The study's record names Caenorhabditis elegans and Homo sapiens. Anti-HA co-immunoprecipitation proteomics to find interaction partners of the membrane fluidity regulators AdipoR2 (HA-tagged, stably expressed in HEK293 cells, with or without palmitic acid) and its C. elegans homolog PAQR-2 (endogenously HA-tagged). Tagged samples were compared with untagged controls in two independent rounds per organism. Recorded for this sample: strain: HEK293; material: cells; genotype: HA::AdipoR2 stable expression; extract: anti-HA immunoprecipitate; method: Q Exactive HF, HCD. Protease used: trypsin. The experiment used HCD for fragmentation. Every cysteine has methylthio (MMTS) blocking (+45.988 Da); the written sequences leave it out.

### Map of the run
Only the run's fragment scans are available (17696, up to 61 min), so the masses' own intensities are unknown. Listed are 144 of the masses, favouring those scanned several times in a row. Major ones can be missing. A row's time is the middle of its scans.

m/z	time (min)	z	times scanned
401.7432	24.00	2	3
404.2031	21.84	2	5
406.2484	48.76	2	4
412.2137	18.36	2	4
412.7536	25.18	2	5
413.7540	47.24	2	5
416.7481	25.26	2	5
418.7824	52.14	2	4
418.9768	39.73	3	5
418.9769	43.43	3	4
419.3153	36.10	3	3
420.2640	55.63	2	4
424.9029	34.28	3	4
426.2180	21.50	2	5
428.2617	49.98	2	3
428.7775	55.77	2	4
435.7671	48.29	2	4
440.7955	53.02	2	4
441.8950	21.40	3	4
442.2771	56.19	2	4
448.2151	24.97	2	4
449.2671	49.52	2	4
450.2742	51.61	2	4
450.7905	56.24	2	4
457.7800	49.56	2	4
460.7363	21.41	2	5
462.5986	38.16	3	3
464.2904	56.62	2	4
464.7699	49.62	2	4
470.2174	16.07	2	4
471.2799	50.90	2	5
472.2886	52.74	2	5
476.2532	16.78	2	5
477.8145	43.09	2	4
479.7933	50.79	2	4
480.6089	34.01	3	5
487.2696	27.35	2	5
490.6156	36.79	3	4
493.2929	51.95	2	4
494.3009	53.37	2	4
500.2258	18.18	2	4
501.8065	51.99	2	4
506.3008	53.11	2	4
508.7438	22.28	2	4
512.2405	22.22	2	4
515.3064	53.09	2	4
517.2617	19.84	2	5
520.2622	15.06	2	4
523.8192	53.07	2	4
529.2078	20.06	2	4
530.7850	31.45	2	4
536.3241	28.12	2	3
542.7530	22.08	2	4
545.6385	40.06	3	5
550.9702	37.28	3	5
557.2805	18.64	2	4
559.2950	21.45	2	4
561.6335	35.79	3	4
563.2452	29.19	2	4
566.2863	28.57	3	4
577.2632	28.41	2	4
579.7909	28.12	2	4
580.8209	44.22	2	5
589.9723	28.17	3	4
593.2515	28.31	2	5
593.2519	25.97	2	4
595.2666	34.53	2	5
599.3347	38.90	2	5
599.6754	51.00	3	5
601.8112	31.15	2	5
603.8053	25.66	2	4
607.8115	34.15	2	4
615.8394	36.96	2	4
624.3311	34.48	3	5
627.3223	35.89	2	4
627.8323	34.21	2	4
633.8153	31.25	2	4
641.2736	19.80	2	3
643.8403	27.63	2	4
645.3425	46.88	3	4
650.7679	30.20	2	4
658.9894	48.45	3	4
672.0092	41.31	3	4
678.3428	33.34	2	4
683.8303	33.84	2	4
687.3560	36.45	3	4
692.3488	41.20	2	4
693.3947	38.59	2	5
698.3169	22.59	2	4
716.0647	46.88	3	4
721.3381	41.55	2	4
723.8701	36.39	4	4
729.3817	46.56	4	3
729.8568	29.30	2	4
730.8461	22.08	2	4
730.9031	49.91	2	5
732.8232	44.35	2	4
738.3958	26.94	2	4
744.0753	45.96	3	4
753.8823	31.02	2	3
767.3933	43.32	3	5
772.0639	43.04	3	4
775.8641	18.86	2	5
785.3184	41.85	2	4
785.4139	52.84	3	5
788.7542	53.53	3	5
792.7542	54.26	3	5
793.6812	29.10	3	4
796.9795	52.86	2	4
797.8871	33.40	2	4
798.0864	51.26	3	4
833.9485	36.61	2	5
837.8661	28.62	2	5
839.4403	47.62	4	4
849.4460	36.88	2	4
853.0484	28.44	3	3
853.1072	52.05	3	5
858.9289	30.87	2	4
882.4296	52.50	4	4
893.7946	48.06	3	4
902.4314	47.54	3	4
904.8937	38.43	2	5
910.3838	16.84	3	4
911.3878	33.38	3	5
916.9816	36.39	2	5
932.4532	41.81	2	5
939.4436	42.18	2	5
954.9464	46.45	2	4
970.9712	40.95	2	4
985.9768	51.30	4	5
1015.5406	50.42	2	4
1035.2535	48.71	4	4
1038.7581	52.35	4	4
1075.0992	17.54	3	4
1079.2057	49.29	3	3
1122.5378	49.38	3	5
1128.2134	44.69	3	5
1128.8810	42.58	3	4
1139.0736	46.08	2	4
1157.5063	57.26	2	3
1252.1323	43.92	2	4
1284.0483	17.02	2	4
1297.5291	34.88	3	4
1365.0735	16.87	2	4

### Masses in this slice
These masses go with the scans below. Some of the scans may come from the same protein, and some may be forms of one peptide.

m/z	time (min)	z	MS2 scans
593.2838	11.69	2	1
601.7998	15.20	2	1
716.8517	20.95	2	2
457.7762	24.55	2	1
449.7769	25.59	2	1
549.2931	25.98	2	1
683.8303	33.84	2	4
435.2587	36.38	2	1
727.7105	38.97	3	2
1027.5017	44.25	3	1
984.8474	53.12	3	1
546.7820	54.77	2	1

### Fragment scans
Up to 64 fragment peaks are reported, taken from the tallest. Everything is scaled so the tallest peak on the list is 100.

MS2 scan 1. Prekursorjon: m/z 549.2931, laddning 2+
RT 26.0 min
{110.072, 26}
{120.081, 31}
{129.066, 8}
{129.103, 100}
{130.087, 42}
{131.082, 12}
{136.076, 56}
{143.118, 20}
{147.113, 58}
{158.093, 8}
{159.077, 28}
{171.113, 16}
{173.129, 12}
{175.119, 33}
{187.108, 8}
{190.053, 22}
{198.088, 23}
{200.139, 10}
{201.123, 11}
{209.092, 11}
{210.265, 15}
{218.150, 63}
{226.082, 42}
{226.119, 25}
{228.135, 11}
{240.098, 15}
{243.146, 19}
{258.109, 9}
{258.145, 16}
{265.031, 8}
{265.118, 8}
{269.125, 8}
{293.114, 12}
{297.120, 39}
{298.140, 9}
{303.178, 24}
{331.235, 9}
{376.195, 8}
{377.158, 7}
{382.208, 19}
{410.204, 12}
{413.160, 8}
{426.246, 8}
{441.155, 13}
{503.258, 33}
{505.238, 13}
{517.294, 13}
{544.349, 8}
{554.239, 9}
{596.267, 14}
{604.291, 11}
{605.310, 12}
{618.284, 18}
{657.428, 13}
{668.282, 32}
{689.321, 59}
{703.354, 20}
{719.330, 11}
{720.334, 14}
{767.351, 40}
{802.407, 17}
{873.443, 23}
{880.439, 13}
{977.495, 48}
Proposed peptides:
1) [Acetyl]-M[Oxidation]NHLNVLAK [0.99]
From: Breast cancer anti-estrogen resistance protein 1 (BCAR1, P56945)
Assignments:
imm H	110.072
y1-H2O	129.103
y1-NH3	130.087
y1	147.113
b1	190.053
y2-H2O	200.139
y2-NH3	201.123
y2	218.150
b2-CH4SO	240.098
y3	331.235
b3-CH4SO	377.158
a3	413.160
b3	441.155
prec-CH4SO^2	517.294
y5	544.349
b4	554.239
y6	657.428
b5	668.282
b6-CH4SO	703.354
b6	767.351
b7	880.439

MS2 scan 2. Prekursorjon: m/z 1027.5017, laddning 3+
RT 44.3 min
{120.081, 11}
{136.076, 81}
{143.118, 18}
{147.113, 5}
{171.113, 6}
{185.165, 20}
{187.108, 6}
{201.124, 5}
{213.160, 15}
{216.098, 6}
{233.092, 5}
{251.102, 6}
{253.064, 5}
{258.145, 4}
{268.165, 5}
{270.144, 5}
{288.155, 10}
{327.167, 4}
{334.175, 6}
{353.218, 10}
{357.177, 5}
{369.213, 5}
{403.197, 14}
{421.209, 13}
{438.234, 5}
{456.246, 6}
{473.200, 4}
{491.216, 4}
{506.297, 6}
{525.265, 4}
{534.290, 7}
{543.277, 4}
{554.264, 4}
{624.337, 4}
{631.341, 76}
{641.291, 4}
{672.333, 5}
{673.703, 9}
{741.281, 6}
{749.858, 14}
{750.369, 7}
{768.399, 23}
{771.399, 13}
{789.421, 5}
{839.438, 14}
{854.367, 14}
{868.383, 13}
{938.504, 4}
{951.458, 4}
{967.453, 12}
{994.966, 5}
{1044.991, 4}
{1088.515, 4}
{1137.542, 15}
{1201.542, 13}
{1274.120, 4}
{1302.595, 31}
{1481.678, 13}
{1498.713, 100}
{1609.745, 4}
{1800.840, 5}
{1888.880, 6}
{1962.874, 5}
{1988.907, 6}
Proposed peptides:
1) GLYSLSSVVSVTSSSQPVTCNVAHPATNTK [0.99]
Assignments:
imm Y	136.076
a2	143.118
y1	147.113
b2	171.113
int SV	187.108
int SL	201.124
int SQ	216.098
int YS-H2O	233.092
int YS	251.102
int PAT	270.144
int SLS	288.155
b3	334.175
b4-H2O	403.197
b4	421.209
a5	506.297
b5	534.290
y6	631.341
y14^2	749.858
y7	768.399
b8-H2O	789.421
y8	839.438
y9	938.504
y19^2	994.966
y22^2	1137.542
y11	1201.542
b25^2	1274.120
y12	1302.595
y14-NH3	1481.678
y14	1498.713
y15-NH3	1609.745
y17	1800.840
y19	1988.907

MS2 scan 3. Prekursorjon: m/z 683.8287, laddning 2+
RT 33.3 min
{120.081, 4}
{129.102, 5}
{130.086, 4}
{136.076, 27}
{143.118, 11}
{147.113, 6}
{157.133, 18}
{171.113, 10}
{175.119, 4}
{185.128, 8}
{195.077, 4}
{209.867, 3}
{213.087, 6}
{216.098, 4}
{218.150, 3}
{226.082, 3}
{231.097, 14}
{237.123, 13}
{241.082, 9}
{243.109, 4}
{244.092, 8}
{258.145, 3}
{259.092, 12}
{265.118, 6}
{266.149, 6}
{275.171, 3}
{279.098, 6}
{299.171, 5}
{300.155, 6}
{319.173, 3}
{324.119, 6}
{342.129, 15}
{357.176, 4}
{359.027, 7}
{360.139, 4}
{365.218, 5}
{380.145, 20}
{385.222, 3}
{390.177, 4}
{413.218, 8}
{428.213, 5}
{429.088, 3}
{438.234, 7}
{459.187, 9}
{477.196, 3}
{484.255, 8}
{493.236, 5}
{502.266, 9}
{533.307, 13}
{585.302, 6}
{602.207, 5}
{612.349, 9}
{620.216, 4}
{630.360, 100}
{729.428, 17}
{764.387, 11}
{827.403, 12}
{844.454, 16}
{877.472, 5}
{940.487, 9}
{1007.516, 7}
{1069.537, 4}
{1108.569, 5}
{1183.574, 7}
Proposed peptides:
1) EETYDVPPAFAK [0.99]
From: Breast cancer anti-estrogen resistance protein 1 (BCAR1, P56945)
Assignments:
imm F	120.081
y1-H2O	129.102
y1-NH3	130.086
imm Y	136.076
y1	147.113
y2	218.150
a2	231.097
int TY-CO	237.123
b2-H2O	241.082
b2	259.092
int TY	265.118
int PPA	266.149
int YD	279.098
b3-H2O	342.129
b3	360.139
y3	365.218
int TYD	380.145
int PPAF	413.218
int PPAFA	484.255
y5	533.307
b5-H2O	620.216
y6	630.360
y7	729.428
y8	844.454
y9	1007.516
y10	1108.569
Probable co-eluting peptide: ALNEINQFYQK, 2+, precursor 684.36. Ions: b2 185.128, y2 275.171, b3 299.171, b4 428.213, y3 438.234, y4 585.302, y6 827.403, y7 940.487, y8 1069.537, y9 1183.574

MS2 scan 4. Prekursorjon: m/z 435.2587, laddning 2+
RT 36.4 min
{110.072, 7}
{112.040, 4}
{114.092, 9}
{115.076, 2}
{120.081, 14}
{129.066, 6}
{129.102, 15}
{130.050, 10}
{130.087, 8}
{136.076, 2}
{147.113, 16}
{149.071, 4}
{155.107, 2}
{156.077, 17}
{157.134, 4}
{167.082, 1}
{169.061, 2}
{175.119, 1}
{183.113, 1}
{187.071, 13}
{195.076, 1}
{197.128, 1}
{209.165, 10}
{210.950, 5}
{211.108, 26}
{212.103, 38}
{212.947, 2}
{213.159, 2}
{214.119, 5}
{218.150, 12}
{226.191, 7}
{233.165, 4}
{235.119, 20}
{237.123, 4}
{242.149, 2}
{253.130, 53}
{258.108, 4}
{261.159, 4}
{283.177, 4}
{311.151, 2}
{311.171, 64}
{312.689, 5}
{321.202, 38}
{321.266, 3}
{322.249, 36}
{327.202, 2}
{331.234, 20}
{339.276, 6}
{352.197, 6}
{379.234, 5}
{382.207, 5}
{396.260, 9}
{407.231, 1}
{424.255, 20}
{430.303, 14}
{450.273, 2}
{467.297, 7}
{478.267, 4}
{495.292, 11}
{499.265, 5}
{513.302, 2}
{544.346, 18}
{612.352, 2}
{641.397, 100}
Proposed peptides:
1) [Acetyl]-SVPNVLAK [0.99]
From: a variant or close relative of Breast cancer anti-estrogen resistance protein 1 (BCAR1, P56945)
Assignments:
y1-H2O	129.102
b1	130.050
y1-NH3	130.087
y1	147.113
b2-H2O	211.108
y2	218.150
int VPN	311.171
y6-NH3^2	312.689
y6^2	321.202
int NVL	327.202
y3	331.234
int PNVL	424.255
y4	430.303
int PNVLA	495.292
y5	544.346
y6	641.397

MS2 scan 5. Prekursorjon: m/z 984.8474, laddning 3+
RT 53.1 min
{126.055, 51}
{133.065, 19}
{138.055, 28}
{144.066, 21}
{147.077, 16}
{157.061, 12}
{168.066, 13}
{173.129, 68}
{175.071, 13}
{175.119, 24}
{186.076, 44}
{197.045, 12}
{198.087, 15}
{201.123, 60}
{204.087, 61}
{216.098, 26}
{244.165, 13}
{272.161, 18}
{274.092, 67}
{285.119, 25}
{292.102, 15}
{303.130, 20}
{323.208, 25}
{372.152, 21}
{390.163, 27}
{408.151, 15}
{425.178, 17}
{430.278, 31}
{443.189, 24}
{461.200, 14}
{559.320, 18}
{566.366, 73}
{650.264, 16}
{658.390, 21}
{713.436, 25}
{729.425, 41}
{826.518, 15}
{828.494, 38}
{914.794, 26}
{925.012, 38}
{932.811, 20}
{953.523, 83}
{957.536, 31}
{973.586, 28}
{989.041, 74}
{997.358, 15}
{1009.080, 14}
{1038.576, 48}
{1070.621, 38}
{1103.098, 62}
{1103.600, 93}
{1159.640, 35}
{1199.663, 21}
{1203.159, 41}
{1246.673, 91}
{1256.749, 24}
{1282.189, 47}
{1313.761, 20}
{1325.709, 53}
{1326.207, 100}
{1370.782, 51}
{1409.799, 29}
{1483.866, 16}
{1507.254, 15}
Proposed peptides:
1) SSQSASSLEVAGPGREPLELEVAVEALAR [0.99]
From: Breast cancer anti-estrogen resistance protein 1 (BCAR1, P56945)
Assignments:
a2	147.077
b2-H2O	157.061
int SL-CO	173.129
b2	175.071
y1	175.119
int SQ-H2O	198.087
int SL	201.123
int SQ	216.098
b3-H2O	285.119
b3	303.130
b4-H2O	372.152
b4	390.163
y4	430.278
b5-H2O	443.189
b5	461.200
y5	559.320
y6	658.390
y7	729.425
y8	828.494
y17^2	925.012
y18^2	953.523
y9	957.536
y19^2	989.041
y20^2	1038.576
y10	1070.621
y21^2	1103.098
y21^2 iso1	1103.600
y22^2	1159.640
y11	1199.663
y23^2	1203.159
y24^2	1246.673
y25^2	1282.189
y26^2	1325.709
y26^2 iso1	1326.207
y13	1409.799

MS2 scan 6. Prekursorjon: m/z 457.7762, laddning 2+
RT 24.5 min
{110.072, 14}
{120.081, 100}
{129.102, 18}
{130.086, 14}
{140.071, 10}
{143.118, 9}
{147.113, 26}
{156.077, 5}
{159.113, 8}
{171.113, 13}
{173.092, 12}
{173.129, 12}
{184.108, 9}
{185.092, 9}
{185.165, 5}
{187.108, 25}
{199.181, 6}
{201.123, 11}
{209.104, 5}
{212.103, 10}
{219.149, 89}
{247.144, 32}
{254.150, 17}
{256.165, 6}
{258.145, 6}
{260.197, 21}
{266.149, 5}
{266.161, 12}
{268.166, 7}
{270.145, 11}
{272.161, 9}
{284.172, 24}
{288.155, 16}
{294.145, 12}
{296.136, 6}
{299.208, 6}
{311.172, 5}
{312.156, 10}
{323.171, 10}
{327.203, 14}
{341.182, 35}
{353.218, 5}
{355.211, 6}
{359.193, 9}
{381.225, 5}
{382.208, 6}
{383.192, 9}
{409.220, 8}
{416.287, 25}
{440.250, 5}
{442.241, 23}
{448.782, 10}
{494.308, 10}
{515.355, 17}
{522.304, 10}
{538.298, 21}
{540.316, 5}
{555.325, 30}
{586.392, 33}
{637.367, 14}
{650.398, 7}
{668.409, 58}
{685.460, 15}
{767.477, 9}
Proposed peptides:
1) FVILSAHK [0.99]
From: Breast cancer anti-estrogen resistance protein 1 (BCAR1, P56945) (or a close relative)
Assignments:
imm H	110.072
imm F	120.081
y1-H2O	129.102
y1-NH3	130.086
y1	147.113
int LS-CO	173.129
int LS	201.123
int AH	209.104
a2	219.149
b2	247.144
int LSA-H2O	254.150
y2-H2O	266.161
int LSA	272.161
y2	284.172
int SAH	296.136
y3	355.211
int LSAH	409.220
y4	442.241
y5-NH3	538.298
y5	555.325
y6-H2O	650.398
y6	668.409
y7	767.477

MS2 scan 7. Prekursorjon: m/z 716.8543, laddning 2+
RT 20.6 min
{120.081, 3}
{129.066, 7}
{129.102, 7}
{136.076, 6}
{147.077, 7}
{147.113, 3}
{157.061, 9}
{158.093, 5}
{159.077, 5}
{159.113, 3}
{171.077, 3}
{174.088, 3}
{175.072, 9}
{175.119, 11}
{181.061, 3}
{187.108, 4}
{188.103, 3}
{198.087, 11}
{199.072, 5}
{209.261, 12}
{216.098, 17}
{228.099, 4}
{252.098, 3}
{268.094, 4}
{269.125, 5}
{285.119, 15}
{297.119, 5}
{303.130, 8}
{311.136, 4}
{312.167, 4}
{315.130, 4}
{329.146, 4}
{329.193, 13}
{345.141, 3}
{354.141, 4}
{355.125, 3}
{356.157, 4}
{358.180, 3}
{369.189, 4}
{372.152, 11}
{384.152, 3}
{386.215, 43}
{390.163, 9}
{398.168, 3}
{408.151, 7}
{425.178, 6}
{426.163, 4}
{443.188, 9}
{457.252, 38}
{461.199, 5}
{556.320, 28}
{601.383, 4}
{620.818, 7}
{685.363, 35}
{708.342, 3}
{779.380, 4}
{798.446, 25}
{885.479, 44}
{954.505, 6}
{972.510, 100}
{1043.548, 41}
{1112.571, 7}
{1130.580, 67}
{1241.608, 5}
Compared with scan 5, the neutral mass is about 1519.83 Da lighter. The peaks in common include scan 5's b2, b3, b4, b5 and y1.
Proposed peptides:
1) SSQSASSLEVAGPGR [0.99]
From: Breast cancer anti-estrogen resistance protein 1 (BCAR1, P56945)
Assignments:
int AG	129.066
a2	147.077
b2-H2O	157.061
y1-NH3	158.093
int SA	159.077
b2	175.072
y1	175.119
int SQ-CO	188.103
int SQ-H2O	198.087
int SQ	216.098
b3-H2O	285.119
b3	303.130
y3-NH3	312.167
y3	329.193
y4-NH3	369.189
b4-H2O	372.152
y4	386.215
b4	390.163
b5-H2O	443.188
y5	457.252
b5	461.199
y6	556.320
y13-H2O^2	620.818
y7	685.363
prec-NH3^2	708.342
y8	798.446
y9	885.479
y10-H2O	954.505
y10	972.510
y11	1043.548
y12-H2O	1112.571
y12	1130.580
y13-NH3	1241.608

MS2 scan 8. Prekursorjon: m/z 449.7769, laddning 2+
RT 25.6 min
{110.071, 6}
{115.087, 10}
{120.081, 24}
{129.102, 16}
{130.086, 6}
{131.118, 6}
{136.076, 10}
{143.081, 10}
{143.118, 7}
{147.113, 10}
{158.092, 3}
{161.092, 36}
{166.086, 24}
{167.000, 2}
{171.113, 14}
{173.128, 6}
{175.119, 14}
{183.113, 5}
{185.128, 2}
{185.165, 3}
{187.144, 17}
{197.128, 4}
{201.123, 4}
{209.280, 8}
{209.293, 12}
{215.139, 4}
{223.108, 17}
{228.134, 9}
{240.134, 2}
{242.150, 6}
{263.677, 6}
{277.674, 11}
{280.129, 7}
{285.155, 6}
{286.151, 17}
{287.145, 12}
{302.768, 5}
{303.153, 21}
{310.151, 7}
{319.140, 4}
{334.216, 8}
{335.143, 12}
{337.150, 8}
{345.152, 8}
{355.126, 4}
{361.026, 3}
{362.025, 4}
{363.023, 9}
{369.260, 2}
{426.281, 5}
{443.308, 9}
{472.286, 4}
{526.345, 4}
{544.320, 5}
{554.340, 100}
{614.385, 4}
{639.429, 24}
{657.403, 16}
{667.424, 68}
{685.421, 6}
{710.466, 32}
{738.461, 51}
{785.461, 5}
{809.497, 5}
Proposed peptides:
1) RVLGQLAAA [0.99]
From: Breast cancer anti-estrogen resistance protein 1 (BCAR1, P56945)
Assignments:
y2-H2O	143.081
y2	161.092
b5^2	277.674
b6^2	334.216
b3	369.260
b4	426.281
a5	526.345
b5	554.340
a6	639.429
b6	667.424
a7	710.466
b7	738.461
b8	809.497

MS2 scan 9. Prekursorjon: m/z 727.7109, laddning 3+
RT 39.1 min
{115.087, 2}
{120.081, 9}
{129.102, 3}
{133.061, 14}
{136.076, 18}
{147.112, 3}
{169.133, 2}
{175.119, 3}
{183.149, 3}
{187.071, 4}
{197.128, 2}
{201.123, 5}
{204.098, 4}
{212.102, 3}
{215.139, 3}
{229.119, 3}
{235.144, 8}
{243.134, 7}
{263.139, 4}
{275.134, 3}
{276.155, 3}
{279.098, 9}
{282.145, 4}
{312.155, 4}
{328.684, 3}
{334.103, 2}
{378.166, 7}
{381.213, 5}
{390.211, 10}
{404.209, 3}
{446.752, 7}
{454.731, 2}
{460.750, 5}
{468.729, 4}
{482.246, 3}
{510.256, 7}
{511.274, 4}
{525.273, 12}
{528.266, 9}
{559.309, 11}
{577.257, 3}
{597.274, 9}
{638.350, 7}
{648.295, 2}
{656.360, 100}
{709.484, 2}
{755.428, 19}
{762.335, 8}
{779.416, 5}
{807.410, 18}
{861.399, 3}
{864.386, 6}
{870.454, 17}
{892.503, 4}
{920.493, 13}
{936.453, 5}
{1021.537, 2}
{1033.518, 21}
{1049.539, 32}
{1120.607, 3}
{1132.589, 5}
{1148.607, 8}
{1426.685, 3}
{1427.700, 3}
Proposed peptides:
1) GPNGRDPLLEVYDVPPSVEK [0.99]
From: Breast cancer anti-estrogen resistance protein 1 (BCAR1, P56945)
Assignments:
y1-H2O	129.102
imm Y	136.076
y1	147.112
int VP-CO	169.133
int VP	197.128
int EV-CO	201.123
int PN	212.102
int LE-CO	215.139
int EV	229.119
int VY-CO	235.144
int LE	243.134
int VY	263.139
y2	276.155
int YD	279.098
int PPS	282.145
int DVP	312.155
y6^2	328.684
int VYD	378.166
int VPPS	381.213
b8^2	404.209
b9^2	460.750
b5	482.246
int PPSVE	510.256
b10^2	525.273
y5	559.309
b6	597.274
y6-H2O	638.350
y6	656.360
y7	755.428
a8	779.416
b8	807.410
y8	870.454
a9	892.503
b9	920.493
a10	1021.537
y9	1033.518
b10	1049.539
a11	1120.607
y10	1132.589
b11	1148.607
b13	1426.685
b13 iso1	1427.700

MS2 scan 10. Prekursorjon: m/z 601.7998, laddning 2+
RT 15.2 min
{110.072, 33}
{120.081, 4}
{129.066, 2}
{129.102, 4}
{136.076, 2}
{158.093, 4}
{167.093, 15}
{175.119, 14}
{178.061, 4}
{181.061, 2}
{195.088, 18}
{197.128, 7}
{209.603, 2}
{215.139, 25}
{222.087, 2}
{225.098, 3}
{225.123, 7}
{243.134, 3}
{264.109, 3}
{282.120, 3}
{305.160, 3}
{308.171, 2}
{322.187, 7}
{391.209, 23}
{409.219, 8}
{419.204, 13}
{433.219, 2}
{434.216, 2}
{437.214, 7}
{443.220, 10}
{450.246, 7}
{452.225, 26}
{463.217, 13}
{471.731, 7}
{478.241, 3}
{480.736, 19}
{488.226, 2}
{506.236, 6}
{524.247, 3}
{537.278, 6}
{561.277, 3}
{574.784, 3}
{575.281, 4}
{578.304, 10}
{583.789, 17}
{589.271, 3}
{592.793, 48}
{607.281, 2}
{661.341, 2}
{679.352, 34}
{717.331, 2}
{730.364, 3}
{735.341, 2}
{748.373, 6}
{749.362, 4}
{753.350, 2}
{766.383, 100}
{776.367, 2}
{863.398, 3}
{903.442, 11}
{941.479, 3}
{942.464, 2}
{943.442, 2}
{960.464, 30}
Proposed peptides:
1) ELGHSTQQFR [0.99]
From: Breast cancer anti-estrogen resistance protein 1 (BCAR1, P56945)
Assignments:
imm H	110.072
imm F	120.081
y1-NH3	158.093
int GH-CO	167.093
y1	175.119
int GH	195.088
a2	215.139
int HS	225.098
b2-H2O	225.123
b2	243.134
int GHS-H2O	264.109
int GHS	282.120
y2-NH3	305.160
int LGH	308.171
y2	322.187
a4	409.219
b4-H2O	419.204
y3-NH3	433.219
b4	437.214
y7-H2O^2	443.220
y3	450.246
y7^2	452.225
y8-H2O^2	471.731
y8^2	480.736
b5-H2O	506.236
b5	524.247
y9^2	537.278
y4-NH3	561.277
y4	578.304
prec-H2O^2	592.793
b6-H2O	607.281
y5-H2O	661.341
y5	679.352
b7-H2O	735.341
y6-H2O	748.373
y6-NH3	749.362
b7	753.350
y6	766.383
b8-H2O	863.398
y7	903.442
y8-NH3	943.442
y8	960.464

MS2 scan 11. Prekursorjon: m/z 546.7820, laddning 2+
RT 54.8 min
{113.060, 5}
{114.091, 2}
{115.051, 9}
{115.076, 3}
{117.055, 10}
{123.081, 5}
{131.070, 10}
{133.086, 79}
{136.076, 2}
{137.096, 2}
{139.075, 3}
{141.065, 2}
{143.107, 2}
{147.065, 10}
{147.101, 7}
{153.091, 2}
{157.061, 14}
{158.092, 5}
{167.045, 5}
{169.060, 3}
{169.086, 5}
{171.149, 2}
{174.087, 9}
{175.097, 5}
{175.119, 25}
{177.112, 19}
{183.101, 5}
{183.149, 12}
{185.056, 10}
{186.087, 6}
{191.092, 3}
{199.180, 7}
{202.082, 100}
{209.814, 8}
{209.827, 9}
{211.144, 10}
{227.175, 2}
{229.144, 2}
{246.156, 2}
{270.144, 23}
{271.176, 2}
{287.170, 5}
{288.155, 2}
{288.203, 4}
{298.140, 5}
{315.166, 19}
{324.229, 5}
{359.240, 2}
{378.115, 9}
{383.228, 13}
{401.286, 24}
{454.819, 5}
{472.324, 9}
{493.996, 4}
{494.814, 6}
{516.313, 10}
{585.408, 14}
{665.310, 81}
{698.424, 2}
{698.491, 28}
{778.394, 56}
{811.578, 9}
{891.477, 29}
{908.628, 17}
Proposed peptides:
1) SNLLCDLLR [0.99]
From: Breast cancer anti-estrogen resistance protein 1 (BCAR1, P56945)
Assignments:
y1-NH3	158.092
a2	174.087
y1	175.119
b2-NH3	185.056
int LL-CO	199.180
b2	202.082
int LL	227.175
y2-NH3	271.176
a3	287.170
y2	288.203
b3-NH3	298.140
b3	315.166
int LCD	378.115
y3	401.286
y4	516.313
y5	665.310
y6	778.394
y7	891.477

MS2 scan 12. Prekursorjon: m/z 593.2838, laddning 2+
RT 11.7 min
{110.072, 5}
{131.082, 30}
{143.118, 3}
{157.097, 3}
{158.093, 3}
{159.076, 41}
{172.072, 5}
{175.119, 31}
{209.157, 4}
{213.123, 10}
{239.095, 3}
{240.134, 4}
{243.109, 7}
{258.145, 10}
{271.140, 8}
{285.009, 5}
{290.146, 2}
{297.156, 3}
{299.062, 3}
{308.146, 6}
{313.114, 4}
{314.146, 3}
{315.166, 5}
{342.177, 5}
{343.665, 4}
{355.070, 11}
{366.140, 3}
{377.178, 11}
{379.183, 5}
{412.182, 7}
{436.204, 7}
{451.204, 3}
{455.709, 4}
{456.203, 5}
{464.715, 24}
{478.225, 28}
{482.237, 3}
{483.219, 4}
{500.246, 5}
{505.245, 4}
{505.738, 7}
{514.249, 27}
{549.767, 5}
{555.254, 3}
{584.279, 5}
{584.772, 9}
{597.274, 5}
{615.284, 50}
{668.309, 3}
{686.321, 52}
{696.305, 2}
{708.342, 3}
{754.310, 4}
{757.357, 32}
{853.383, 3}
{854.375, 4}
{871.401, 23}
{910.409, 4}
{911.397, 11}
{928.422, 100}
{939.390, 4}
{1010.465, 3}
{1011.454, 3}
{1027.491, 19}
Proposed peptides:
1) SAVGNAAHTSDR [0.99]
From: Breast cancer anti-estrogen resistance protein 1 (BCAR1, P56945)
Assignments:
imm H	110.072
a2	131.082
int VG	157.097
y1-NH3	158.093
b2	159.076
int GN	172.072
y1	175.119
b3-H2O	240.134
int GNA	243.109
b3	258.145
int VGN	271.140
y2	290.146
b4-H2O	297.156
int GNAA	314.146
b4	315.166
int AVGN	342.177
y6^2	343.665
y3	377.178
y7^2	379.183
b5-NH3	412.182
y8^2	436.204
y9-H2O^2	455.709
y9-NH3^2	456.203
y9^2	464.715
y4	478.225
b6-H2O	482.237
b6-NH3	483.219
b6	500.246
y10-H2O^2	505.245
y10-NH3^2	505.738
y10^2	514.249
y11^2	549.767
prec-H2O^2	584.279
prec-NH3^2	584.772
y5-H2O	597.274
y5	615.284
y6-H2O	668.309
y6	686.321
b8	708.342
y7	757.357
y8-H2O	853.383
y8-NH3	854.375
y8	871.401
y9-H2O	910.409
y9-NH3	911.397
y9	928.422
y10-NH3	1010.465
b11	1011.454
y10	1027.491

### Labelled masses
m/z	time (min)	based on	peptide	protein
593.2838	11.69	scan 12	SAVGNAAHTSDR	BCAR1
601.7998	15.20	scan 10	ELGHSTQQFR	BCAR1
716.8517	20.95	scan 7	SSQSASSLEVAGPGR	BCAR1
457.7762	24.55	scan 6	FVILSAHK	BCAR1 (or a close relative)
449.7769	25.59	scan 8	RVLGQLAAA	BCAR1
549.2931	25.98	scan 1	[Acetyl]-M[Oxidation]NHLNVLAK	BCAR1
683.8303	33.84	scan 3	EETYDVPPAFAK	BCAR1
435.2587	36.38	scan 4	[Acetyl]-SVPNVLAK	a variant or close relative of BCAR1
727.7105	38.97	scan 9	GPNGRDPLLEVYDVPPSVEK	BCAR1
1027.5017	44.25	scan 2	GLYSLSSVVSVTSSSQPVTCNVAHPATNTK	-
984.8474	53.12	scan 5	SSQSASSLEVAGPGREPLELEVAVEALAR	BCAR1
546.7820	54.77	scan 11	SNLLCDLLR	BCAR1

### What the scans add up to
- Scans 1, 3, 4, 5, 6, 7, 8, 9, 10, 11 and 12: 11 peptides of Breast cancer anti-estrogen resistance protein 1 (BCAR1, P56945) or of its close relatives.